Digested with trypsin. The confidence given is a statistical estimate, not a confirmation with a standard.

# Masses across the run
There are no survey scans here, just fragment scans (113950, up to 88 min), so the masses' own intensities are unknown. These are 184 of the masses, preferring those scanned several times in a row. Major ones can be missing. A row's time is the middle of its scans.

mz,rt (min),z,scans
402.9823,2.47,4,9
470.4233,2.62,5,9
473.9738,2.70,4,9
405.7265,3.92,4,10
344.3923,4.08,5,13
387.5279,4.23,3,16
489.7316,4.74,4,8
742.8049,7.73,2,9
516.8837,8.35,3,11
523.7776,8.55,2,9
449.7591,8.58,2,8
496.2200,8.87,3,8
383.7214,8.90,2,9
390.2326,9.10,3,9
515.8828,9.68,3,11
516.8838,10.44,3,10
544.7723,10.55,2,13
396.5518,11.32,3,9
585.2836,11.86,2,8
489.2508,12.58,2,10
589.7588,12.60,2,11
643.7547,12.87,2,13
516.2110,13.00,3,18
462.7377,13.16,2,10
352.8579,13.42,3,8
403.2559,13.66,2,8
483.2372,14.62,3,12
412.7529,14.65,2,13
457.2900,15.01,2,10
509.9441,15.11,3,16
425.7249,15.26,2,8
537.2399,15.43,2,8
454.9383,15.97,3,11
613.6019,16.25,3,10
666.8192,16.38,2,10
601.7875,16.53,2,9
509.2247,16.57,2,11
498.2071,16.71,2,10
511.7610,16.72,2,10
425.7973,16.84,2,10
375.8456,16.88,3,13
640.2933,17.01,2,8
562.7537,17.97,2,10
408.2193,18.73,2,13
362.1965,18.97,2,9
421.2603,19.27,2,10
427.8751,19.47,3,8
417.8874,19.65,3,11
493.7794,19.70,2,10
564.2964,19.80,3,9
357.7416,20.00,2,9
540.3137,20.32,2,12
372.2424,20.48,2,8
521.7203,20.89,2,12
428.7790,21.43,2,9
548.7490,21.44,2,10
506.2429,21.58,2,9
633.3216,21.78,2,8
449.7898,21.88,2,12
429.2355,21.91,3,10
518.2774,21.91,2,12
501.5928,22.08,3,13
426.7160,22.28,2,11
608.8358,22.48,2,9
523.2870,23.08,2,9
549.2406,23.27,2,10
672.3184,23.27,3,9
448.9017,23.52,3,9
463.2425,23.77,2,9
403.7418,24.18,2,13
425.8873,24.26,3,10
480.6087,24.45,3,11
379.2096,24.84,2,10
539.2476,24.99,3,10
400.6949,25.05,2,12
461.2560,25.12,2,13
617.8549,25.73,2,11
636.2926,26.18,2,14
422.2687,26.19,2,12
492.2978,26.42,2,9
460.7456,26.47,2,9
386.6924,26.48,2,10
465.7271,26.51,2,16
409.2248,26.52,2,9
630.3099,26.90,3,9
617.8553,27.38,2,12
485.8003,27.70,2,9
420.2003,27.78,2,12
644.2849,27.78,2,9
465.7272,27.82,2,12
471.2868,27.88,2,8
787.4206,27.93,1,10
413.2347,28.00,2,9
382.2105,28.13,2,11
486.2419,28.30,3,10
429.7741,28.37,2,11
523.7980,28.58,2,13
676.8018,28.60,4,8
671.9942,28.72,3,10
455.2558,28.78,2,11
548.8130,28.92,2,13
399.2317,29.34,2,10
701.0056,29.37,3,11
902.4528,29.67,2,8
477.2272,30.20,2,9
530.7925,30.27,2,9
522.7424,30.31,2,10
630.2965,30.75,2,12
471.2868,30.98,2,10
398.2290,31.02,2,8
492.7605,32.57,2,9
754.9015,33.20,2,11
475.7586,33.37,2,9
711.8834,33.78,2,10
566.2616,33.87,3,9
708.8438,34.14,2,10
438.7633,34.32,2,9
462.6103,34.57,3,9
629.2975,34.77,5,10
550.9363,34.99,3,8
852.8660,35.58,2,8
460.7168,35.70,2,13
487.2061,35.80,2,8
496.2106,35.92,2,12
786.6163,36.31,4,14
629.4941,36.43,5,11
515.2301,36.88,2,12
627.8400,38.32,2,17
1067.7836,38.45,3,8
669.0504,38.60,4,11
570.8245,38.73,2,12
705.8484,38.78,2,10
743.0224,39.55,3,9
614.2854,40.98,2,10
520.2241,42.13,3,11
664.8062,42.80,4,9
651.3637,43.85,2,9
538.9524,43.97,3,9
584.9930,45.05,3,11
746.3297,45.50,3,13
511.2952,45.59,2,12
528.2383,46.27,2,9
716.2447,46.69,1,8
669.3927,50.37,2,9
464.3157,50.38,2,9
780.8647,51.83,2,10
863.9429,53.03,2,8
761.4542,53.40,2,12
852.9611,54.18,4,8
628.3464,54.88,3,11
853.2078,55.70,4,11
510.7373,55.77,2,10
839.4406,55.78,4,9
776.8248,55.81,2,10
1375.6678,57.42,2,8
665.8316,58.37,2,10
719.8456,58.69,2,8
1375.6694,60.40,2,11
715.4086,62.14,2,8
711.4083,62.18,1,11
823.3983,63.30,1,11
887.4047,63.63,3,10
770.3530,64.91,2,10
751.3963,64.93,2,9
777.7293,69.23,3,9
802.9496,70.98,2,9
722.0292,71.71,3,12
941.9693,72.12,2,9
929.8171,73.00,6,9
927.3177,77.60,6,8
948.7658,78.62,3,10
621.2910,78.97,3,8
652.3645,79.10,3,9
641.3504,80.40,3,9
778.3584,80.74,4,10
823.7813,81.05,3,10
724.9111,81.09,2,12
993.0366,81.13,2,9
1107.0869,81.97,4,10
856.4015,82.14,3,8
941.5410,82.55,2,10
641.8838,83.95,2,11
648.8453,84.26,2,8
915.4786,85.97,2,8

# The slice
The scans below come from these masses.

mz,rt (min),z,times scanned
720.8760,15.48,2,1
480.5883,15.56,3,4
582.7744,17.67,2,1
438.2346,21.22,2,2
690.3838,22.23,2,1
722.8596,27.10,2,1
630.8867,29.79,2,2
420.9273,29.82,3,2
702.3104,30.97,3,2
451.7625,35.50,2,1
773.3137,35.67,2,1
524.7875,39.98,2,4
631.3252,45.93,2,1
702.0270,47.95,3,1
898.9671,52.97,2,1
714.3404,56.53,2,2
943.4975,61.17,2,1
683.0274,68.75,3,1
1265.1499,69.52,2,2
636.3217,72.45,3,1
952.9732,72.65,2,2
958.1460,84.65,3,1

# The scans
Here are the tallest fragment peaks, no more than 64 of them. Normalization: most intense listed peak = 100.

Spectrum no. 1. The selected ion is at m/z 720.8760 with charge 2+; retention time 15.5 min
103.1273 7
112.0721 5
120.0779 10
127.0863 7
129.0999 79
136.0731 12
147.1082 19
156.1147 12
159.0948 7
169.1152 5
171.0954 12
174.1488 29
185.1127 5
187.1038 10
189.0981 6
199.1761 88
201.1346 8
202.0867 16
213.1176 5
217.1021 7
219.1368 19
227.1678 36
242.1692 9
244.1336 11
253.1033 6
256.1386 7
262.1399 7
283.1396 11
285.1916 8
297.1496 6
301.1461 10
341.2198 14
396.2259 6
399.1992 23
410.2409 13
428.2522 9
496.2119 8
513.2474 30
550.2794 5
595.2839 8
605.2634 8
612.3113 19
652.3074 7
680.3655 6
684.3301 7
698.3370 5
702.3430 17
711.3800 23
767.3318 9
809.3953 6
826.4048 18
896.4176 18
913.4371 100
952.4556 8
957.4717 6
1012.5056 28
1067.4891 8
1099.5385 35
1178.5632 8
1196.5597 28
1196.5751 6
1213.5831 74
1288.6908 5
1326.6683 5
What each peak is: 244.1336 is y2-18 | 262.1399 is y2 | 341.2198 is b3 | 399.1992 is y3 | 410.2409 is b4-18 | 428.2522 is b4 | 496.2119 is y4-17 | 513.2474 is y4 | 550.2794 is y10^2 | 595.2839 is y5-17 | 612.3113 is y5 | 711.3800 is y6 | 826.4048 is y7 | 896.4176 is y8-17 | 913.4371 is y8 | 1012.5056 is y9 | 1099.5385 is y10 | 1196.5597 is y11-17 | 1213.5831 is y11 | 1326.6683 is y12
Peptide: LINSVSDVVNHDK as its M+1 isotope
Estimated confidence: 99%

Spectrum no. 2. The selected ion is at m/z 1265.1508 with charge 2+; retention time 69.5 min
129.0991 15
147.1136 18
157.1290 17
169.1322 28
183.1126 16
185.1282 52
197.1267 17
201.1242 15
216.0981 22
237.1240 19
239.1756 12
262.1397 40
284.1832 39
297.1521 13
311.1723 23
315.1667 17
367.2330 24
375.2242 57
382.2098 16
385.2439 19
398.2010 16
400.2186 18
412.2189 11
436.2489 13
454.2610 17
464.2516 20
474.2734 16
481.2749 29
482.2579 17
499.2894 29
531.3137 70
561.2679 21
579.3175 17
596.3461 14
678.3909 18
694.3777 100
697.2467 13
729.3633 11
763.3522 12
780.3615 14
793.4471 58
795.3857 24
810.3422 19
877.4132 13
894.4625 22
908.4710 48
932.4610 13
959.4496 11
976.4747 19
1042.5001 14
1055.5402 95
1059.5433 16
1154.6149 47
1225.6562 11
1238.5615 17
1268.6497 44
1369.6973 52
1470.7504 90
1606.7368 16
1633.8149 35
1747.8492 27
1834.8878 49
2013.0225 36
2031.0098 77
What each peak is: 147.1136 is y1 | 169.1322 is int PV-28 | 183.1126 is int VT-18 | 185.1282 is b2 | 197.1267 is int PV | 201.1242 is int VT | 216.0981 is int TN | 262.1397 is y2 | 311.1723 is int NPV | 315.1667 is int VTN | 367.2330 is b4-18 | 375.2242 is y3 | 385.2439 is b4 | 398.2010 is int NPVS | 412.2189 is int VTNP | 481.2749 is b5-18 | 482.2579 is b5-17 | 499.2894 is b5 | 531.3137 is y5 | 561.2679 is int PVSNY | 579.3175 is b6-17 | 596.3461 is b6 | 678.3909 is b7-17 | 694.3777 is y6 | 793.4471 is y7 | 908.4710 is y8 | 1055.5402 is y9 | 1059.5433 is b10 | 1154.6149 is y10 | 1268.6497 is y11 | 1369.6973 is y12 | 1470.7504 is y13 | 1633.8149 is y14 | 1747.8492 is y15 | 1834.8878 is y16 | 2013.0225 is y18-18 | 2031.0098 is y18
Peptide: LAVTNPVSNYTTNVFDVYGVIDK
Estimated confidence: 99%

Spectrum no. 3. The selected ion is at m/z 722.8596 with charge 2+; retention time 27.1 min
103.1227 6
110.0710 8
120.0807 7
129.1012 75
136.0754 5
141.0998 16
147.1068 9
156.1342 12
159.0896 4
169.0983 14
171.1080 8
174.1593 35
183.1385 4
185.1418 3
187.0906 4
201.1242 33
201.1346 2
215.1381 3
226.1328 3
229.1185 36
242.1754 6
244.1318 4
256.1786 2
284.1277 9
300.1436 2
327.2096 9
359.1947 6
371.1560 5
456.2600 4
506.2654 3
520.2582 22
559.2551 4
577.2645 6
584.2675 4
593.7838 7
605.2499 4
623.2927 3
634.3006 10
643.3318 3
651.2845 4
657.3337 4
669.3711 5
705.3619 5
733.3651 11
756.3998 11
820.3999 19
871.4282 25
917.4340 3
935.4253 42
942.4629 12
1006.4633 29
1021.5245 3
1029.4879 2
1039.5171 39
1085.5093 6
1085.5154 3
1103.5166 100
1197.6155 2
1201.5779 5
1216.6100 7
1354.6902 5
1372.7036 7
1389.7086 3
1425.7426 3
What each peak is: 169.0983 is int PA | 201.1242 is a2 | 229.1185 is b2 | 371.1560 is int PAN[+0.9840]S | 456.2600 is y4-64 | 520.2582 is y4 | 584.2675 is int PAN[+0.9840]SVN | 634.3006 is y5 | 669.3711 is y6-64 | 733.3651 is y6 | 756.3998 is y7-64 | 820.3999 is y7 | 871.4282 is y8-64 | 935.4253 is y8 | 942.4629 is y9-64 | 1006.4633 is y9 | 1039.5171 is y10-64 | 1085.5093 is y10-18 | 1103.5166 is y10 | 1216.6100 is y11
Peptide: DLLPAN[+0.9840]SVNPM[+15.9949]TR
Estimated confidence: 85%
Other possibilities: DLLPAN[+0.9840]SVNP[+15.9949]MTR 10%

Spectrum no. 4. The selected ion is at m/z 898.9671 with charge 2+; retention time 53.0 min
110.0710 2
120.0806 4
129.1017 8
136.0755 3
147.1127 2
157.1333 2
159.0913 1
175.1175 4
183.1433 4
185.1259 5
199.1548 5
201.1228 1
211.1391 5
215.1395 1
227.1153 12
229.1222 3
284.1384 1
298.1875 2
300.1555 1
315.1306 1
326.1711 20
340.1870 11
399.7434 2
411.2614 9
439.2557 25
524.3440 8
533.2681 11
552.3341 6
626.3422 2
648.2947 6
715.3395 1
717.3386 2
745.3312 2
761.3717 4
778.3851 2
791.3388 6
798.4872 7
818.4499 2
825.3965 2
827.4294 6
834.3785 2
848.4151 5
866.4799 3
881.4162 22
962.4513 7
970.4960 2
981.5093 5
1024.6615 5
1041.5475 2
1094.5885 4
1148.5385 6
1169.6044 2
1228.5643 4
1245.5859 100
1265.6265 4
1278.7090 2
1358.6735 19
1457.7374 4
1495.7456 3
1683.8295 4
What each peak is: 159.0913 is immonium W | 175.1175 is y1 | 201.1228 is int SI | 284.1384 is int PW | 326.1711 is int PEV | 340.1870 is b3 | 411.2614 is a4 | 439.2557 is b4 | 524.3440 is a5 | 533.2681 is y4 | 552.3341 is b5 | 648.2947 is y5 | 761.3717 is y6 | 848.4151 is y7 | 962.4513 is y8 | 1148.5385 is y9 | 1228.5643 is y10-17 | 1245.5859 is y10 | 1358.6735 is y11 | 1457.7374 is y12 | 1683.8295 is y14
Peptide: IPEVLPWNSIDEQTR
Estimated confidence: 90%

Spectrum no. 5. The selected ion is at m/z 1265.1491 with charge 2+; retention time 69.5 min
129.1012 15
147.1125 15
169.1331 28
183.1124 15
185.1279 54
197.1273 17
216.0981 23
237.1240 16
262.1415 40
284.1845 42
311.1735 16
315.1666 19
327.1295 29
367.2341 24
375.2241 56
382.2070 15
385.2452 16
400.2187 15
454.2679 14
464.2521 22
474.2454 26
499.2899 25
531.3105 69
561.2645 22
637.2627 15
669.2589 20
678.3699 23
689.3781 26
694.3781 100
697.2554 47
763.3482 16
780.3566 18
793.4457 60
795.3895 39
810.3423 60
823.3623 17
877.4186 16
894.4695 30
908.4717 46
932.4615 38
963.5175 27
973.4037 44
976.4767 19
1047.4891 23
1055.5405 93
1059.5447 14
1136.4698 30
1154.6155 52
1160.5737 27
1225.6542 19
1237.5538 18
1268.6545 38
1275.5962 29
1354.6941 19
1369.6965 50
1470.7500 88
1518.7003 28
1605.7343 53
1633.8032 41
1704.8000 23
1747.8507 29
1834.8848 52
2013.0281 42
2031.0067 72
The same precursor as scan 2 and at about the same time. Recurring here: that scan's y10, y11, y12, y13, y14, y15, y16 and y18.
What each peak is: 129.1012 is y1-18 | 147.1125 is y1 | 169.1331 is int PV-28 | 185.1279 is b2 | 197.1273 is int PV | 216.0981 is int TN | 262.1415 is y2 | 311.1735 is int NPV | 315.1666 is int VTN | 367.2341 is b4-18 | 375.2241 is y3 | 385.2452 is b4 | 499.2899 is b5 | 531.3105 is y5 | 561.2645 is int PVSNY | 694.3781 is y6 | 793.4457 is y7 | 908.4717 is y8 | 1055.5405 is y9 | 1059.5447 is b10 | 1154.6155 is y10 | 1268.6545 is y11 | 1369.6965 is y12 | 1470.7500 is y13 | 1633.8032 is y14 | 1747.8507 is y15 | 1834.8848 is y16 | 2031.0067 is y18
Peptide: LAVTNPVSNYTTNVFDVYGVIDK
Estimated confidence: 99%

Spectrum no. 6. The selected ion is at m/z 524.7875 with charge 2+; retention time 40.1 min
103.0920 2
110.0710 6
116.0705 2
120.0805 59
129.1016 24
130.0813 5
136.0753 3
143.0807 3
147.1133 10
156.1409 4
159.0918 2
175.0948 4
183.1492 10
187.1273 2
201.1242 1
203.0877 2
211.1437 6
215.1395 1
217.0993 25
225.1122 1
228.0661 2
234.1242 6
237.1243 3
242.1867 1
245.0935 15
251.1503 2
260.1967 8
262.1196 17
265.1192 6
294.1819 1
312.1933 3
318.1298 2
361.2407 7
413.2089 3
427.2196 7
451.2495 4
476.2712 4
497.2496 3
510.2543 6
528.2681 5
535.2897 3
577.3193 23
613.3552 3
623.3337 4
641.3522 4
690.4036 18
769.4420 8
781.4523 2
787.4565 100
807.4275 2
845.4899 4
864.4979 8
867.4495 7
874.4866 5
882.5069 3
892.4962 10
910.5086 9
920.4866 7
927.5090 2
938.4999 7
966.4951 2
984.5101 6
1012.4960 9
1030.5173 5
What each peak is: 120.0805 is immonium F | 129.1016 is y1-18 | 147.1133 is y1 | 183.1492 is int PL-28 | 211.1437 is int PL | 215.1395 is int LT | 234.1242 is a2 | 242.1867 is y2-18 | 245.0935 is b2-17 | 260.1967 is y2 | 262.1196 is b2 | 294.1819 is int PLT-18 | 312.1933 is int PLT | 318.1298 is int TDT | 361.2407 is y3 | 427.2196 is int PLTD | 451.2495 is y8^2 | 476.2712 is y4 | 528.2681 is int PLTDT | 577.3193 is y5 | 641.3522 is int PLTDTL | 690.4036 is y6 | 769.4420 is y7-18 | 787.4565 is y7
Peptide: FNPLTDTLK
Estimated confidence: 99%

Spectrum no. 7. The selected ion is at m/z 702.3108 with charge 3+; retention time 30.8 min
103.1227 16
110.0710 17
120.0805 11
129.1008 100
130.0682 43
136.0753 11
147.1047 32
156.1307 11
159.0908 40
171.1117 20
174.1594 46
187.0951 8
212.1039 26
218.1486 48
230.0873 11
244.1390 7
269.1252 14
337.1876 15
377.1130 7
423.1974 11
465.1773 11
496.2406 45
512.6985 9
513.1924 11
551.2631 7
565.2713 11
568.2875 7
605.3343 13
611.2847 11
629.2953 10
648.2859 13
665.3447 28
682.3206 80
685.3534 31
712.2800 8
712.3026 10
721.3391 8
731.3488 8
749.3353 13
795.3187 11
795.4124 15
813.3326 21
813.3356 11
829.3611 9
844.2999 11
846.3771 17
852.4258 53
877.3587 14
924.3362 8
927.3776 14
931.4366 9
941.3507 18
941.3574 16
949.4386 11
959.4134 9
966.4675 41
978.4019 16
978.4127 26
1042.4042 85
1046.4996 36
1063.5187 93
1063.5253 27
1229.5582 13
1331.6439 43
What each peak is: 110.0710 is immonium H | 129.1008 is y1-18 | 136.0753 is immonium Y | 159.0908 is immonium W | 171.1117 is a2 | 212.1039 is b4^2 | 218.1486 is y2 | 269.1252 is int PNG | 377.1130 is int M[+15.9949]ND | 423.1974 is b4 | 465.1773 is int WYD | 496.2406 is y4 | 512.6985 is b9-18^2 | 513.1924 is b9-17^2 | 568.2875 is int PNGLW | 648.2859 is b6-18 | 682.3206 is y5 | 712.3026 is b13^2 | 731.3488 is int PNGLWY | 749.3353 is b7-64 | 795.3187 is b7-18 | 795.4124 is y6 | 813.3356 is b7 | 852.4258 is y7 | 927.3776 is b8 | 949.4386 is y8-17 | 966.4675 is y8 | 978.4019 is b9-64 | 1042.4042 is b9 | 1046.4996 is y9-17 | 1063.5187 is y9
Peptide: TPSHGWM[+15.9949]NDPNGLWYDAK
Estimated confidence: 95%

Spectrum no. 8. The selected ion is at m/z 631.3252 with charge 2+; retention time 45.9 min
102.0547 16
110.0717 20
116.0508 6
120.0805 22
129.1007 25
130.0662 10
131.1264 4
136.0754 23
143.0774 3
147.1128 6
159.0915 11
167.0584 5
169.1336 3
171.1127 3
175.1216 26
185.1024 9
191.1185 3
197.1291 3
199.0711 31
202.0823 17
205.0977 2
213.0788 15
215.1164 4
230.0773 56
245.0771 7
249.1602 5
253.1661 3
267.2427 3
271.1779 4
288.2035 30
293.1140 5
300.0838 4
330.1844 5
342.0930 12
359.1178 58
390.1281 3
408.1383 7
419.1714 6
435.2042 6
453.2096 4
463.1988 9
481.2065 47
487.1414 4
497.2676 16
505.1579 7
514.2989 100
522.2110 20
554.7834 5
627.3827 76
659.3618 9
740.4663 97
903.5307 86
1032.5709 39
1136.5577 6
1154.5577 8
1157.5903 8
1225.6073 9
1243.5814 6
What each peak is: 102.0547 is immonium E | 136.0754 is immonium Y | 175.1216 is y1 | 202.0823 is a2 | 230.0773 is b2 | 245.0771 is int DE | 271.1779 is y2-17 | 288.2035 is y2 | 293.1140 is int EY | 342.0930 is b3-17 | 359.1178 is b3 | 390.1281 is int DEY-18 | 408.1383 is int DEY | 497.2676 is y4-17 | 505.1579 is b4-17 | 514.2989 is y4 | 627.3827 is y5 | 740.4663 is y6 | 903.5307 is y7 | 1032.5709 is y8
Peptide: NDEYLLPELR
Estimated confidence: 99%

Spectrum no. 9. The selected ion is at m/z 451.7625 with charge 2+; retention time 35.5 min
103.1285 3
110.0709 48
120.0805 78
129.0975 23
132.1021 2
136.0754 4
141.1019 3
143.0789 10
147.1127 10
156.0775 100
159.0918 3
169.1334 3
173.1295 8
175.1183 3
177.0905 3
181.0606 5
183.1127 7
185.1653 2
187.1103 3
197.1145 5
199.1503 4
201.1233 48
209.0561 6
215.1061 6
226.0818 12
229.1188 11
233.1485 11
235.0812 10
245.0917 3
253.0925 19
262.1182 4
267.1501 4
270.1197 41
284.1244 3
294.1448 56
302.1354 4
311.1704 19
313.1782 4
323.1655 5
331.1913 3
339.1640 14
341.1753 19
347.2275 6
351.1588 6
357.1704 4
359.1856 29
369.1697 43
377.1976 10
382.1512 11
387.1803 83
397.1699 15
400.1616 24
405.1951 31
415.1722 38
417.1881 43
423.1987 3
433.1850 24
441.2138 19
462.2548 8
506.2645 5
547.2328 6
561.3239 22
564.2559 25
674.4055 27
What each peak is: 147.1127 is y1 | 201.1233 is a2 | 229.1188 is b2 | 347.2275 is y3 | 462.2548 is y4 | 561.3239 is y5 | 674.4055 is y6
Peptide: DLIVDSIK
Estimated confidence: 70%

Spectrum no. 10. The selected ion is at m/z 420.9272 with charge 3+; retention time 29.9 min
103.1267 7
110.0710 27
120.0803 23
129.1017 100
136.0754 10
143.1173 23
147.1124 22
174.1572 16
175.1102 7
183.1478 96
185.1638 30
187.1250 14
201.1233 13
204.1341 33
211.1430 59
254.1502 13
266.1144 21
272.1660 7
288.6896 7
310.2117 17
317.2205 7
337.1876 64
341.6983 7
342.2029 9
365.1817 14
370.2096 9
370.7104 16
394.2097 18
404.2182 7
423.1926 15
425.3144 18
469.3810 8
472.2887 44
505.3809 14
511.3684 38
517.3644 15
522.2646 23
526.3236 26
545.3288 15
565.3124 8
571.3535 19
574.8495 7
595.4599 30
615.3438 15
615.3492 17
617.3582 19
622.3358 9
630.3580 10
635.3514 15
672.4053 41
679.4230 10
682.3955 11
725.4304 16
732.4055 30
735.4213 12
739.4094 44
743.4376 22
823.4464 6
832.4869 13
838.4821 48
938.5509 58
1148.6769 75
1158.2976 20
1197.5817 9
What each peak is: 110.0710 is immonium H | 129.1017 is y1-18 | 147.1124 is y1 | 183.1478 is a2 | 204.1341 is y2 | 211.1430 is b2 | 310.2117 is int PLV | 317.2205 is y3 | 341.6983 is y6^2 | 342.2029 is int EVI | 370.2096 is y7^2 | 545.3288 is y5 | 682.3955 is y6 | 739.4094 is y7 | 838.4821 is y8
Peptide: LPLVVGHEVIGK
Estimated confidence: 99%

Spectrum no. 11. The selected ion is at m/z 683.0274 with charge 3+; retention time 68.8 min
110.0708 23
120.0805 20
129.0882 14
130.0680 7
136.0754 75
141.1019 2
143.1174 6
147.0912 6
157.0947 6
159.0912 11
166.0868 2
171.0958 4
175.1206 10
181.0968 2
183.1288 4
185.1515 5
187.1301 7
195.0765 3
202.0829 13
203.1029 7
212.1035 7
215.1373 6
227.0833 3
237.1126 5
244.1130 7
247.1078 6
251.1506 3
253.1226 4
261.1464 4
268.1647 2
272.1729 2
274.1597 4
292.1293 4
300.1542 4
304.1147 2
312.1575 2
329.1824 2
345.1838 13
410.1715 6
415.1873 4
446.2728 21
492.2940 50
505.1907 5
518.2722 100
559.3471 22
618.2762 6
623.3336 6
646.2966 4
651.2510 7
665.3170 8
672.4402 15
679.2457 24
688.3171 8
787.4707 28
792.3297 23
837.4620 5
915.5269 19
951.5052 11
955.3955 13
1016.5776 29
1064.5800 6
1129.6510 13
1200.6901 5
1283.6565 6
What each peak is: 175.1206 is y1 | 202.0829 is b2 | 304.1147 is int STD | 446.2728 is y4 | 505.1907 is b5 | 618.2762 is b6 | 672.4402 is y6 | 787.4707 is y7 | 915.5269 is y8 | 1016.5776 is y9 | 1129.6510 is y10 | 1200.6901 is y11
Peptide: NSSTDIQTALTQDLITAVR
Estimated confidence: 99%

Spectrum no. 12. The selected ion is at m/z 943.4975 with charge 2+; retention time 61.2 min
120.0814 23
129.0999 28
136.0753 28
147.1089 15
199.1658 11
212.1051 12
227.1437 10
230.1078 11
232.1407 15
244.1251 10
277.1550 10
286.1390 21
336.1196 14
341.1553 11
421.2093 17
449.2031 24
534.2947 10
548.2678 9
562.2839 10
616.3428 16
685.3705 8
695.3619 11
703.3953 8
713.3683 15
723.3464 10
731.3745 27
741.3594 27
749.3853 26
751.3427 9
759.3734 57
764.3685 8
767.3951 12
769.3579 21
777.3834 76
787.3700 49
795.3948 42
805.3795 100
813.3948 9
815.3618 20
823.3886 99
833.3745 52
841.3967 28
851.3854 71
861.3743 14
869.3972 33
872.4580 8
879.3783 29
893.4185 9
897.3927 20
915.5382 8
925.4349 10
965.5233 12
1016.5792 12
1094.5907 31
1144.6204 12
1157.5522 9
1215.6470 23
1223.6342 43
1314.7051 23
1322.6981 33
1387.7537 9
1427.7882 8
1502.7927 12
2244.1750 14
What each peak is: no ion series assigned
Peptide: unknown

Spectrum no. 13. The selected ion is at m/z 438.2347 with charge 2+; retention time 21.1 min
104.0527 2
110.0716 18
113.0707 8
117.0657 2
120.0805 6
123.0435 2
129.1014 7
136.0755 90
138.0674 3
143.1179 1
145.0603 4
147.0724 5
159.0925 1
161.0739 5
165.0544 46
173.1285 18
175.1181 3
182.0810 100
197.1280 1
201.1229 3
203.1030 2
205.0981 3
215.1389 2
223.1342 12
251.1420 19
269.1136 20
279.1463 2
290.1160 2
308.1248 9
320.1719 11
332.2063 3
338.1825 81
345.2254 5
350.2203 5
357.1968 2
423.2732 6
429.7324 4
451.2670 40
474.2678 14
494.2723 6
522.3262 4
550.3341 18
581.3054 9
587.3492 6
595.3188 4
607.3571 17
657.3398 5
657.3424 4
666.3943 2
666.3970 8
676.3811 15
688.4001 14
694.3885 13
What each peak is: 110.0716 is immonium H | 117.0657 is int GS-28 | 136.0755 is immonium Y | 145.0603 is int GS | 173.1285 is a2 | 182.0810 is y1 | 201.1229 is b2 | 269.1136 is y2 | 308.1248 is y3-18 | 320.1719 is b3-18 | 338.1825 is b3 | 350.2203 is int HIV | 423.2732 is a4 | 451.2670 is b4 | 550.3341 is b5 | 607.3571 is b6 | 657.3398 is y6-18 | 666.3943 is a7 | 676.3811 is b7-18 | 694.3885 is b7
Peptide: SIHIVGSY
Estimated confidence: 99%

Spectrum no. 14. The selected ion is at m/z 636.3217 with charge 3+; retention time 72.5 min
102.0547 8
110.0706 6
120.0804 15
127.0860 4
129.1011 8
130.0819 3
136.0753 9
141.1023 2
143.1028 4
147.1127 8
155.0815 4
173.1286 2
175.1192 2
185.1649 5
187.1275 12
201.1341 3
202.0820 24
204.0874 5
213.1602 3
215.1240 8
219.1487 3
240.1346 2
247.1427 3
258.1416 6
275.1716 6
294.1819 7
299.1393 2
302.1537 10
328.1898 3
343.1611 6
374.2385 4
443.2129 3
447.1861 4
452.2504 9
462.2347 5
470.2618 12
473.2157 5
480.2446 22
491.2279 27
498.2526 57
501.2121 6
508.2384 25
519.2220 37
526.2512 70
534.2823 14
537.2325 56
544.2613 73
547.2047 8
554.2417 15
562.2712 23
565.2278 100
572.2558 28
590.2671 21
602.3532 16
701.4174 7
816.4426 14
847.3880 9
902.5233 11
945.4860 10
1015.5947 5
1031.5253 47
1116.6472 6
What each peak is: 102.0547 is immonium E | 120.0804 is immonium F | 129.1011 is y1-18 | 141.1023 is a2 | 147.1127 is y1 | 258.1416 is y2-17 | 275.1716 is y2 | 374.2385 is y3 | 602.3532 is y5 | 701.4174 is y6 | 816.4426 is y7 | 847.3880 is b8 | 945.4860 is y8
Peptide: APSFDESLLEDVIDVQK as its M+2 isotope
Estimated confidence: 90%

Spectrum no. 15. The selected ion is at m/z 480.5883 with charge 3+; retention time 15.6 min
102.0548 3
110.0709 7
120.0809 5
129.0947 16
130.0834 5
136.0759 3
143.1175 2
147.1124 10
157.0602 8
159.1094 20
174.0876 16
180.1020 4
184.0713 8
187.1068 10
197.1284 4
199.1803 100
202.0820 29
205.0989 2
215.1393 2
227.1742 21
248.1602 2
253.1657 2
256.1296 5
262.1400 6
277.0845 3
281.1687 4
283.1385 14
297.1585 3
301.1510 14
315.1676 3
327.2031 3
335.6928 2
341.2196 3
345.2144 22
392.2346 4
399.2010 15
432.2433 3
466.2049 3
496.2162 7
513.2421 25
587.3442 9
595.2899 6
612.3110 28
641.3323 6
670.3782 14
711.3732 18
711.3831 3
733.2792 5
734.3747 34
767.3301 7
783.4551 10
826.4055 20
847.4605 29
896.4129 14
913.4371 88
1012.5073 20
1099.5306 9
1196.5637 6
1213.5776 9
What each peak is: 110.0709 is immonium H | 147.1124 is y1 | 174.0876 is int NS-28 | 184.0713 is int NS-18 | 187.1068 is int SV | 199.1803 is a2 | 202.0820 is int NS | 227.1742 is b2 | 262.1400 is y2 | 283.1385 is int NSV-18 | 297.1585 is int INS-18 | 301.1510 is int NSV | 315.1676 is int INS | 341.2196 is b3 | 399.2010 is y3 | 466.2049 is int VNHD | 496.2162 is y4-17 | 513.2421 is y4 | 595.2899 is y5-17 | 612.3110 is y5 | 711.3732 is b7-18 | 711.3831 is y6 | 826.4055 is y7 | 896.4129 is y8-17 | 913.4371 is y8 | 1012.5073 is y9 | 1099.5306 is y10 | 1196.5637 is y11-17 | 1213.5776 is y11
Peptide: LINSVSDVVNHDK
Estimated confidence: 99%
Likely also present: ILM[+15.9949]ELPTK [z=2] - 248.1602 is y2 | 345.2144 is y3 | 587.3442 is y5 | 734.3747 is y6 | 847.4605 is y7

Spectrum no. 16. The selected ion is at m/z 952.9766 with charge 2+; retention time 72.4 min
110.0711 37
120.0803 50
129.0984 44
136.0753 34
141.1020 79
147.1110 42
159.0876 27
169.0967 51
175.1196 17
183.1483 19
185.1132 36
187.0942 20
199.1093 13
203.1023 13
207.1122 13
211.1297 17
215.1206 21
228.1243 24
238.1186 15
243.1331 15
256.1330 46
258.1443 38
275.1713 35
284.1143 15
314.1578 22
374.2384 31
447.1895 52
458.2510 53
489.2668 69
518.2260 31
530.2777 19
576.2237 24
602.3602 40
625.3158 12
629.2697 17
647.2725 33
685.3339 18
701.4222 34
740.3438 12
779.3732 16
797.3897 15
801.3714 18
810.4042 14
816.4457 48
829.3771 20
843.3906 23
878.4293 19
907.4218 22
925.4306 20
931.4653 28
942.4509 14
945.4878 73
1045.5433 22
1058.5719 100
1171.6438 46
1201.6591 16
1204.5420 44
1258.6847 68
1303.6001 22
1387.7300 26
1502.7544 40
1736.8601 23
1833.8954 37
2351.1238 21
What each peak is: 120.0803 is immonium F | 141.1020 is a2 | 147.1110 is y1 | 169.0967 is b2 | 238.1186 is b3-18 | 243.1331 is int LE | 256.1330 is b3 | 258.1443 is y2-17 | 275.1713 is y2 | 374.2384 is y3 | 447.1895 is int PSFD | 489.2668 is y4 | 518.2260 is b5 | 602.3602 is y5 | 647.2725 is b6 | 701.4222 is y6 | 816.4457 is y7 | 829.3771 is b8-18 | 942.4509 is b9-18 | 945.4878 is y8 | 1058.5719 is y9 | 1171.6438 is y10 | 1204.5420 is b11 | 1258.6847 is y11 | 1303.6001 is b12 | 1387.7300 is y12 | 1502.7544 is y13 | 1736.8601 is y15 | 1833.8954 is y16
Peptide: APSFDESLLEDVIDVQK
Estimated confidence: 99%

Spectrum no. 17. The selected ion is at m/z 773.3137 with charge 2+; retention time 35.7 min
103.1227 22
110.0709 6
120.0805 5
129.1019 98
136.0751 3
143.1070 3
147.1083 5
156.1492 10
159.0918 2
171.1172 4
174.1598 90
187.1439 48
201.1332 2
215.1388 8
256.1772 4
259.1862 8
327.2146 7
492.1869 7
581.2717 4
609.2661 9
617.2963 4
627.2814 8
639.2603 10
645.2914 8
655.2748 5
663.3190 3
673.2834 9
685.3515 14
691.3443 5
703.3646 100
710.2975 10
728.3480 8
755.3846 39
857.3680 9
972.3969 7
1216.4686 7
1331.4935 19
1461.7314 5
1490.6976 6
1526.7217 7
What each peak is: 120.0805 is immonium F | 129.1019 is y1-18 | 187.1439 is a2 | 215.1388 is b2 | 492.1869 is y4 | 639.2603 is y5 | 710.2975 is y6 | 857.3680 is y7 | 972.3969 is y8 | 1216.4686 is y10 | 1331.4935 is y11
Peptide: TLDDEDFAFDDDK
Estimated confidence: 99%

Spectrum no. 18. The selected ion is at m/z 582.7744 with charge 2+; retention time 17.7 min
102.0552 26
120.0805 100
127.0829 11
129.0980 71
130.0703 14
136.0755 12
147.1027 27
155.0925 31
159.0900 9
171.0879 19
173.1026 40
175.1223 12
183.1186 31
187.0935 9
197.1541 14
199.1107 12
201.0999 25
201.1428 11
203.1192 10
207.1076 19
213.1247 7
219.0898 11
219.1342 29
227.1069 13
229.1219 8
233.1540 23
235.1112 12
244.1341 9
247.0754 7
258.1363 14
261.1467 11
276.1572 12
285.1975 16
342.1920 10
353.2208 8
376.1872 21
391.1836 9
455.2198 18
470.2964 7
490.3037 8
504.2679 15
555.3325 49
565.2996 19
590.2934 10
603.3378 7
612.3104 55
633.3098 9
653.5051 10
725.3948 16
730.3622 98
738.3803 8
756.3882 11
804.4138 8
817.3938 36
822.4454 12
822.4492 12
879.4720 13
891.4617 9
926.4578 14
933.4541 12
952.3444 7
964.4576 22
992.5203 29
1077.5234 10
What each peak is: 102.0552 is a1 | 120.0805 is immonium F | 276.1572 is y2 | 391.1836 is y3 | 504.2679 is y4 | 633.3098 is y5 | 730.3622 is y6 | 817.3938 is y7 | 964.4576 is y8
Peptide: EAFSPELDEK
Estimated confidence: 99%

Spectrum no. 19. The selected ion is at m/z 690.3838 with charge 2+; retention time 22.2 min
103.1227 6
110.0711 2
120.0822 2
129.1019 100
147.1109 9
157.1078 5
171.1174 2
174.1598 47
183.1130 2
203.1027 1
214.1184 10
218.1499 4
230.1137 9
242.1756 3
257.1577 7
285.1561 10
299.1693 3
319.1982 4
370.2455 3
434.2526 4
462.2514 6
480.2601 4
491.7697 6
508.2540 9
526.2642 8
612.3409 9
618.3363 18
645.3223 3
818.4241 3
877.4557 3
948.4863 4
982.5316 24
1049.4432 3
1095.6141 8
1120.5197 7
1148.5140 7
What each peak is: 110.0711 is immonium H | 129.1019 is a2 | 147.1109 is y1 | 214.1184 is b3 | 218.1499 is y2 | 285.1561 is b4 | 299.1693 is int GAIG | 319.1982 is y3 | 491.7697 is y10^2 | 612.3409 is y13^2 | 877.4557 is b10 | 948.4863 is b11 | 982.5316 is y10 | 1095.6141 is y11
Peptide: GVGAIGGHIDALTAK
Estimated confidence: 99%

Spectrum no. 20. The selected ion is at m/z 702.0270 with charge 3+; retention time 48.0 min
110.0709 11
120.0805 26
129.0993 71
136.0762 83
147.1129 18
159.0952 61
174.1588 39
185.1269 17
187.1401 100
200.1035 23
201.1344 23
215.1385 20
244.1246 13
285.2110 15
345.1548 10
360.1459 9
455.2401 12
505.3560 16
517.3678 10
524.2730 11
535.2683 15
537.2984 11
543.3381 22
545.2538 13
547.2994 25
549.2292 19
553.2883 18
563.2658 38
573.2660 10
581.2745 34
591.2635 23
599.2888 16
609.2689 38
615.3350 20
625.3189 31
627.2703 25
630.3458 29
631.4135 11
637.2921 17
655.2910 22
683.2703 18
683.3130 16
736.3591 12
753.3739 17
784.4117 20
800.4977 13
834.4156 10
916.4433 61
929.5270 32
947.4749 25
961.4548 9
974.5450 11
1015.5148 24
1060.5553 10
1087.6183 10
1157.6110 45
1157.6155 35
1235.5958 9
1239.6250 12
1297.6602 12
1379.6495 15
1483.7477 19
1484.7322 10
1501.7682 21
What each peak is: 120.0805 is immonium F | 136.0762 is immonium Y | 147.1129 is y1 | 200.1035 is b2 | 524.2730 is y4 | 537.2984 is b6-17 | 581.2745 is y9-17^2 | 625.3189 is y5 | 736.3591 is y6-17 | 753.3739 is y6 | 916.4433 is y7 | 1015.5148 is y8 | 1235.5958 is y10 | 1379.6495 is y12
Peptide: AQALAVAVGSGYVYQTTFEK as its M+1 isotope
Estimated confidence: 85%

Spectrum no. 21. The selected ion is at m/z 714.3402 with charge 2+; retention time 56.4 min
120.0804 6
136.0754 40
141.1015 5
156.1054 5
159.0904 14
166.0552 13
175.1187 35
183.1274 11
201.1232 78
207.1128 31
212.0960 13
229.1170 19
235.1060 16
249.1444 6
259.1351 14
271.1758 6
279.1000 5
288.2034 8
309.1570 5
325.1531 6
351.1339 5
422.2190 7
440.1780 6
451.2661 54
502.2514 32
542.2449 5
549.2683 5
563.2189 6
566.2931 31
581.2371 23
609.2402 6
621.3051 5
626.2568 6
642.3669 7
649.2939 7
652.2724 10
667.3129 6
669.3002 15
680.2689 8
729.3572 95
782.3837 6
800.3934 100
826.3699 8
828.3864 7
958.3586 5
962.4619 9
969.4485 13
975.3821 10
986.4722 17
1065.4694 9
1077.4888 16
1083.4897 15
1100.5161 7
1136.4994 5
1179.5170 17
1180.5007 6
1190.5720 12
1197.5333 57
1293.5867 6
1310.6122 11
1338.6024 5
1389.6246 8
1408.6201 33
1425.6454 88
What each peak is: 120.0804 is immonium F | 136.0754 is immonium Y | 207.1128 is a2 | 235.1060 is b2 | 782.3837 is y6-17 | 962.4619 is y7 | 1077.4888 is y8 | 1190.5720 is y9
Peptide: AYLDYFNYLDK as its M+3 isotope
Estimated confidence: 45%

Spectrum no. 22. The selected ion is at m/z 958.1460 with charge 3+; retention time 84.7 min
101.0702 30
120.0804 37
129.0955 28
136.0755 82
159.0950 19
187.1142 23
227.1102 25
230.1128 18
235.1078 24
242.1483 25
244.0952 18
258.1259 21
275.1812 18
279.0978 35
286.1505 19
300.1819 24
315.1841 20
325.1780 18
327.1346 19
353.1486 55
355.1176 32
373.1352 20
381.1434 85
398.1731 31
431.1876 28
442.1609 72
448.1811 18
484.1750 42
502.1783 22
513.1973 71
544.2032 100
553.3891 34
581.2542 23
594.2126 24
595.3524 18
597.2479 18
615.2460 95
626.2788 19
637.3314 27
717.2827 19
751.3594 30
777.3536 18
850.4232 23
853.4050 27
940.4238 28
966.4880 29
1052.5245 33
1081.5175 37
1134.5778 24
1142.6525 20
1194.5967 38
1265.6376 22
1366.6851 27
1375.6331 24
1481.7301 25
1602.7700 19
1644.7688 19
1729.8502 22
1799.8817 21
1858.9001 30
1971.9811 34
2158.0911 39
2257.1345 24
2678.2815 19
What each peak is: 101.0702 is immonium Q | 120.0804 is immonium F | 136.0755 is immonium Y | 373.1352 is b3 | 502.1783 is b4 | 597.2479 is b5-18 | 853.4050 is y7 | 966.4880 is y8 | 1081.5175 is y9 | 1194.5967 is y10 | 1265.6376 is y11 | 1366.6851 is y12 | 1644.7688 is y14 | 1858.9001 is y16 | 1971.9811 is y17 | 2158.0911 is y19
Peptide: EDQELVSVLLTYDTALDLSDDFNKK as its M+1 isotope
Estimated confidence: 99%

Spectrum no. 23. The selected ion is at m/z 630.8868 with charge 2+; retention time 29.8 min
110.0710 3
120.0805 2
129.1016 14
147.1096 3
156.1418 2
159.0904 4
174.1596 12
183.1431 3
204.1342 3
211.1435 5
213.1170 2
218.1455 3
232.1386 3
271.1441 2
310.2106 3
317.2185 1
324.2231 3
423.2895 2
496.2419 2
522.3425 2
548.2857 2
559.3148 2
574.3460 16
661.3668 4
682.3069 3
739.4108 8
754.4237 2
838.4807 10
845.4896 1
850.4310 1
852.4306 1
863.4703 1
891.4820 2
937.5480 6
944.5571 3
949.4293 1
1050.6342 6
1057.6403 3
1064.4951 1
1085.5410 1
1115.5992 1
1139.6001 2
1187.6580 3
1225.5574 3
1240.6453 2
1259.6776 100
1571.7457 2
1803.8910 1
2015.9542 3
The same neutral mass as scan 10, in a different charge state and at about the same time. Shared peaks include scan 10's b2, y2, y3, y7 and y8.
What each peak is: 110.0710 is immonium H | 129.1016 is y1-18 | 204.1342 is y2 | 211.1435 is b2 | 310.2106 is int PLV | 317.2185 is y3 | 574.3460 is y11^2 | 739.4108 is y7 | 838.4807 is y8 | 845.4896 is b8 | 937.5480 is y9 | 944.5571 is b9 | 1050.6342 is y10 | 1057.6403 is b10
Peptide: LPLVVGHEVIGK
Estimated confidence: 99%

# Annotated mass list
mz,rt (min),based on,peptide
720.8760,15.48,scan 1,LINSVSDVVNHDK as its M+1 isotope
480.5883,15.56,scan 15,LINSVSDVVNHDK
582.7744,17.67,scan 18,EAFSPELDEK
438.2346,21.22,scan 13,SIHIVGSY
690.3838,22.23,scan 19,GVGAIGGHIDALTAK
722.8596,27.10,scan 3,DLLPAN[+0.9840]SVNPM[+15.9949]TR (site uncertain)
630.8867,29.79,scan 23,LPLVVGHEVIGK
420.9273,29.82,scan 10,LPLVVGHEVIGK
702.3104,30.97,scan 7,TPSHGWM[+15.9949]NDPNGLWYDAK
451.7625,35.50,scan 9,DLIVDSIK (uncertain)
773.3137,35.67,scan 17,TLDDEDFAFDDDK
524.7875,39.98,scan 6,FNPLTDTLK
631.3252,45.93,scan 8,NDEYLLPELR
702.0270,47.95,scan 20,AQALAVAVGSGYVYQTTFEK as its M+1 isotope
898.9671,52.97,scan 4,IPEVLPWNSIDEQTR
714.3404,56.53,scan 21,AYLDYFNYLDK as its M+3 isotope (only a guess)
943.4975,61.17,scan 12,not assigned
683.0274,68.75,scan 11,NSSTDIQTALTQDLITAVR
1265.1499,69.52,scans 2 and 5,LAVTNPVSNYTTNVFDVYGVIDK
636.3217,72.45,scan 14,APSFDESLLEDVIDVQK as its M+2 isotope
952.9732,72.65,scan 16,APSFDESLLEDVIDVQK
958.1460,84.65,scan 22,EDQELVSVLLTYDTALDLSDDFNKK as its M+1 isotope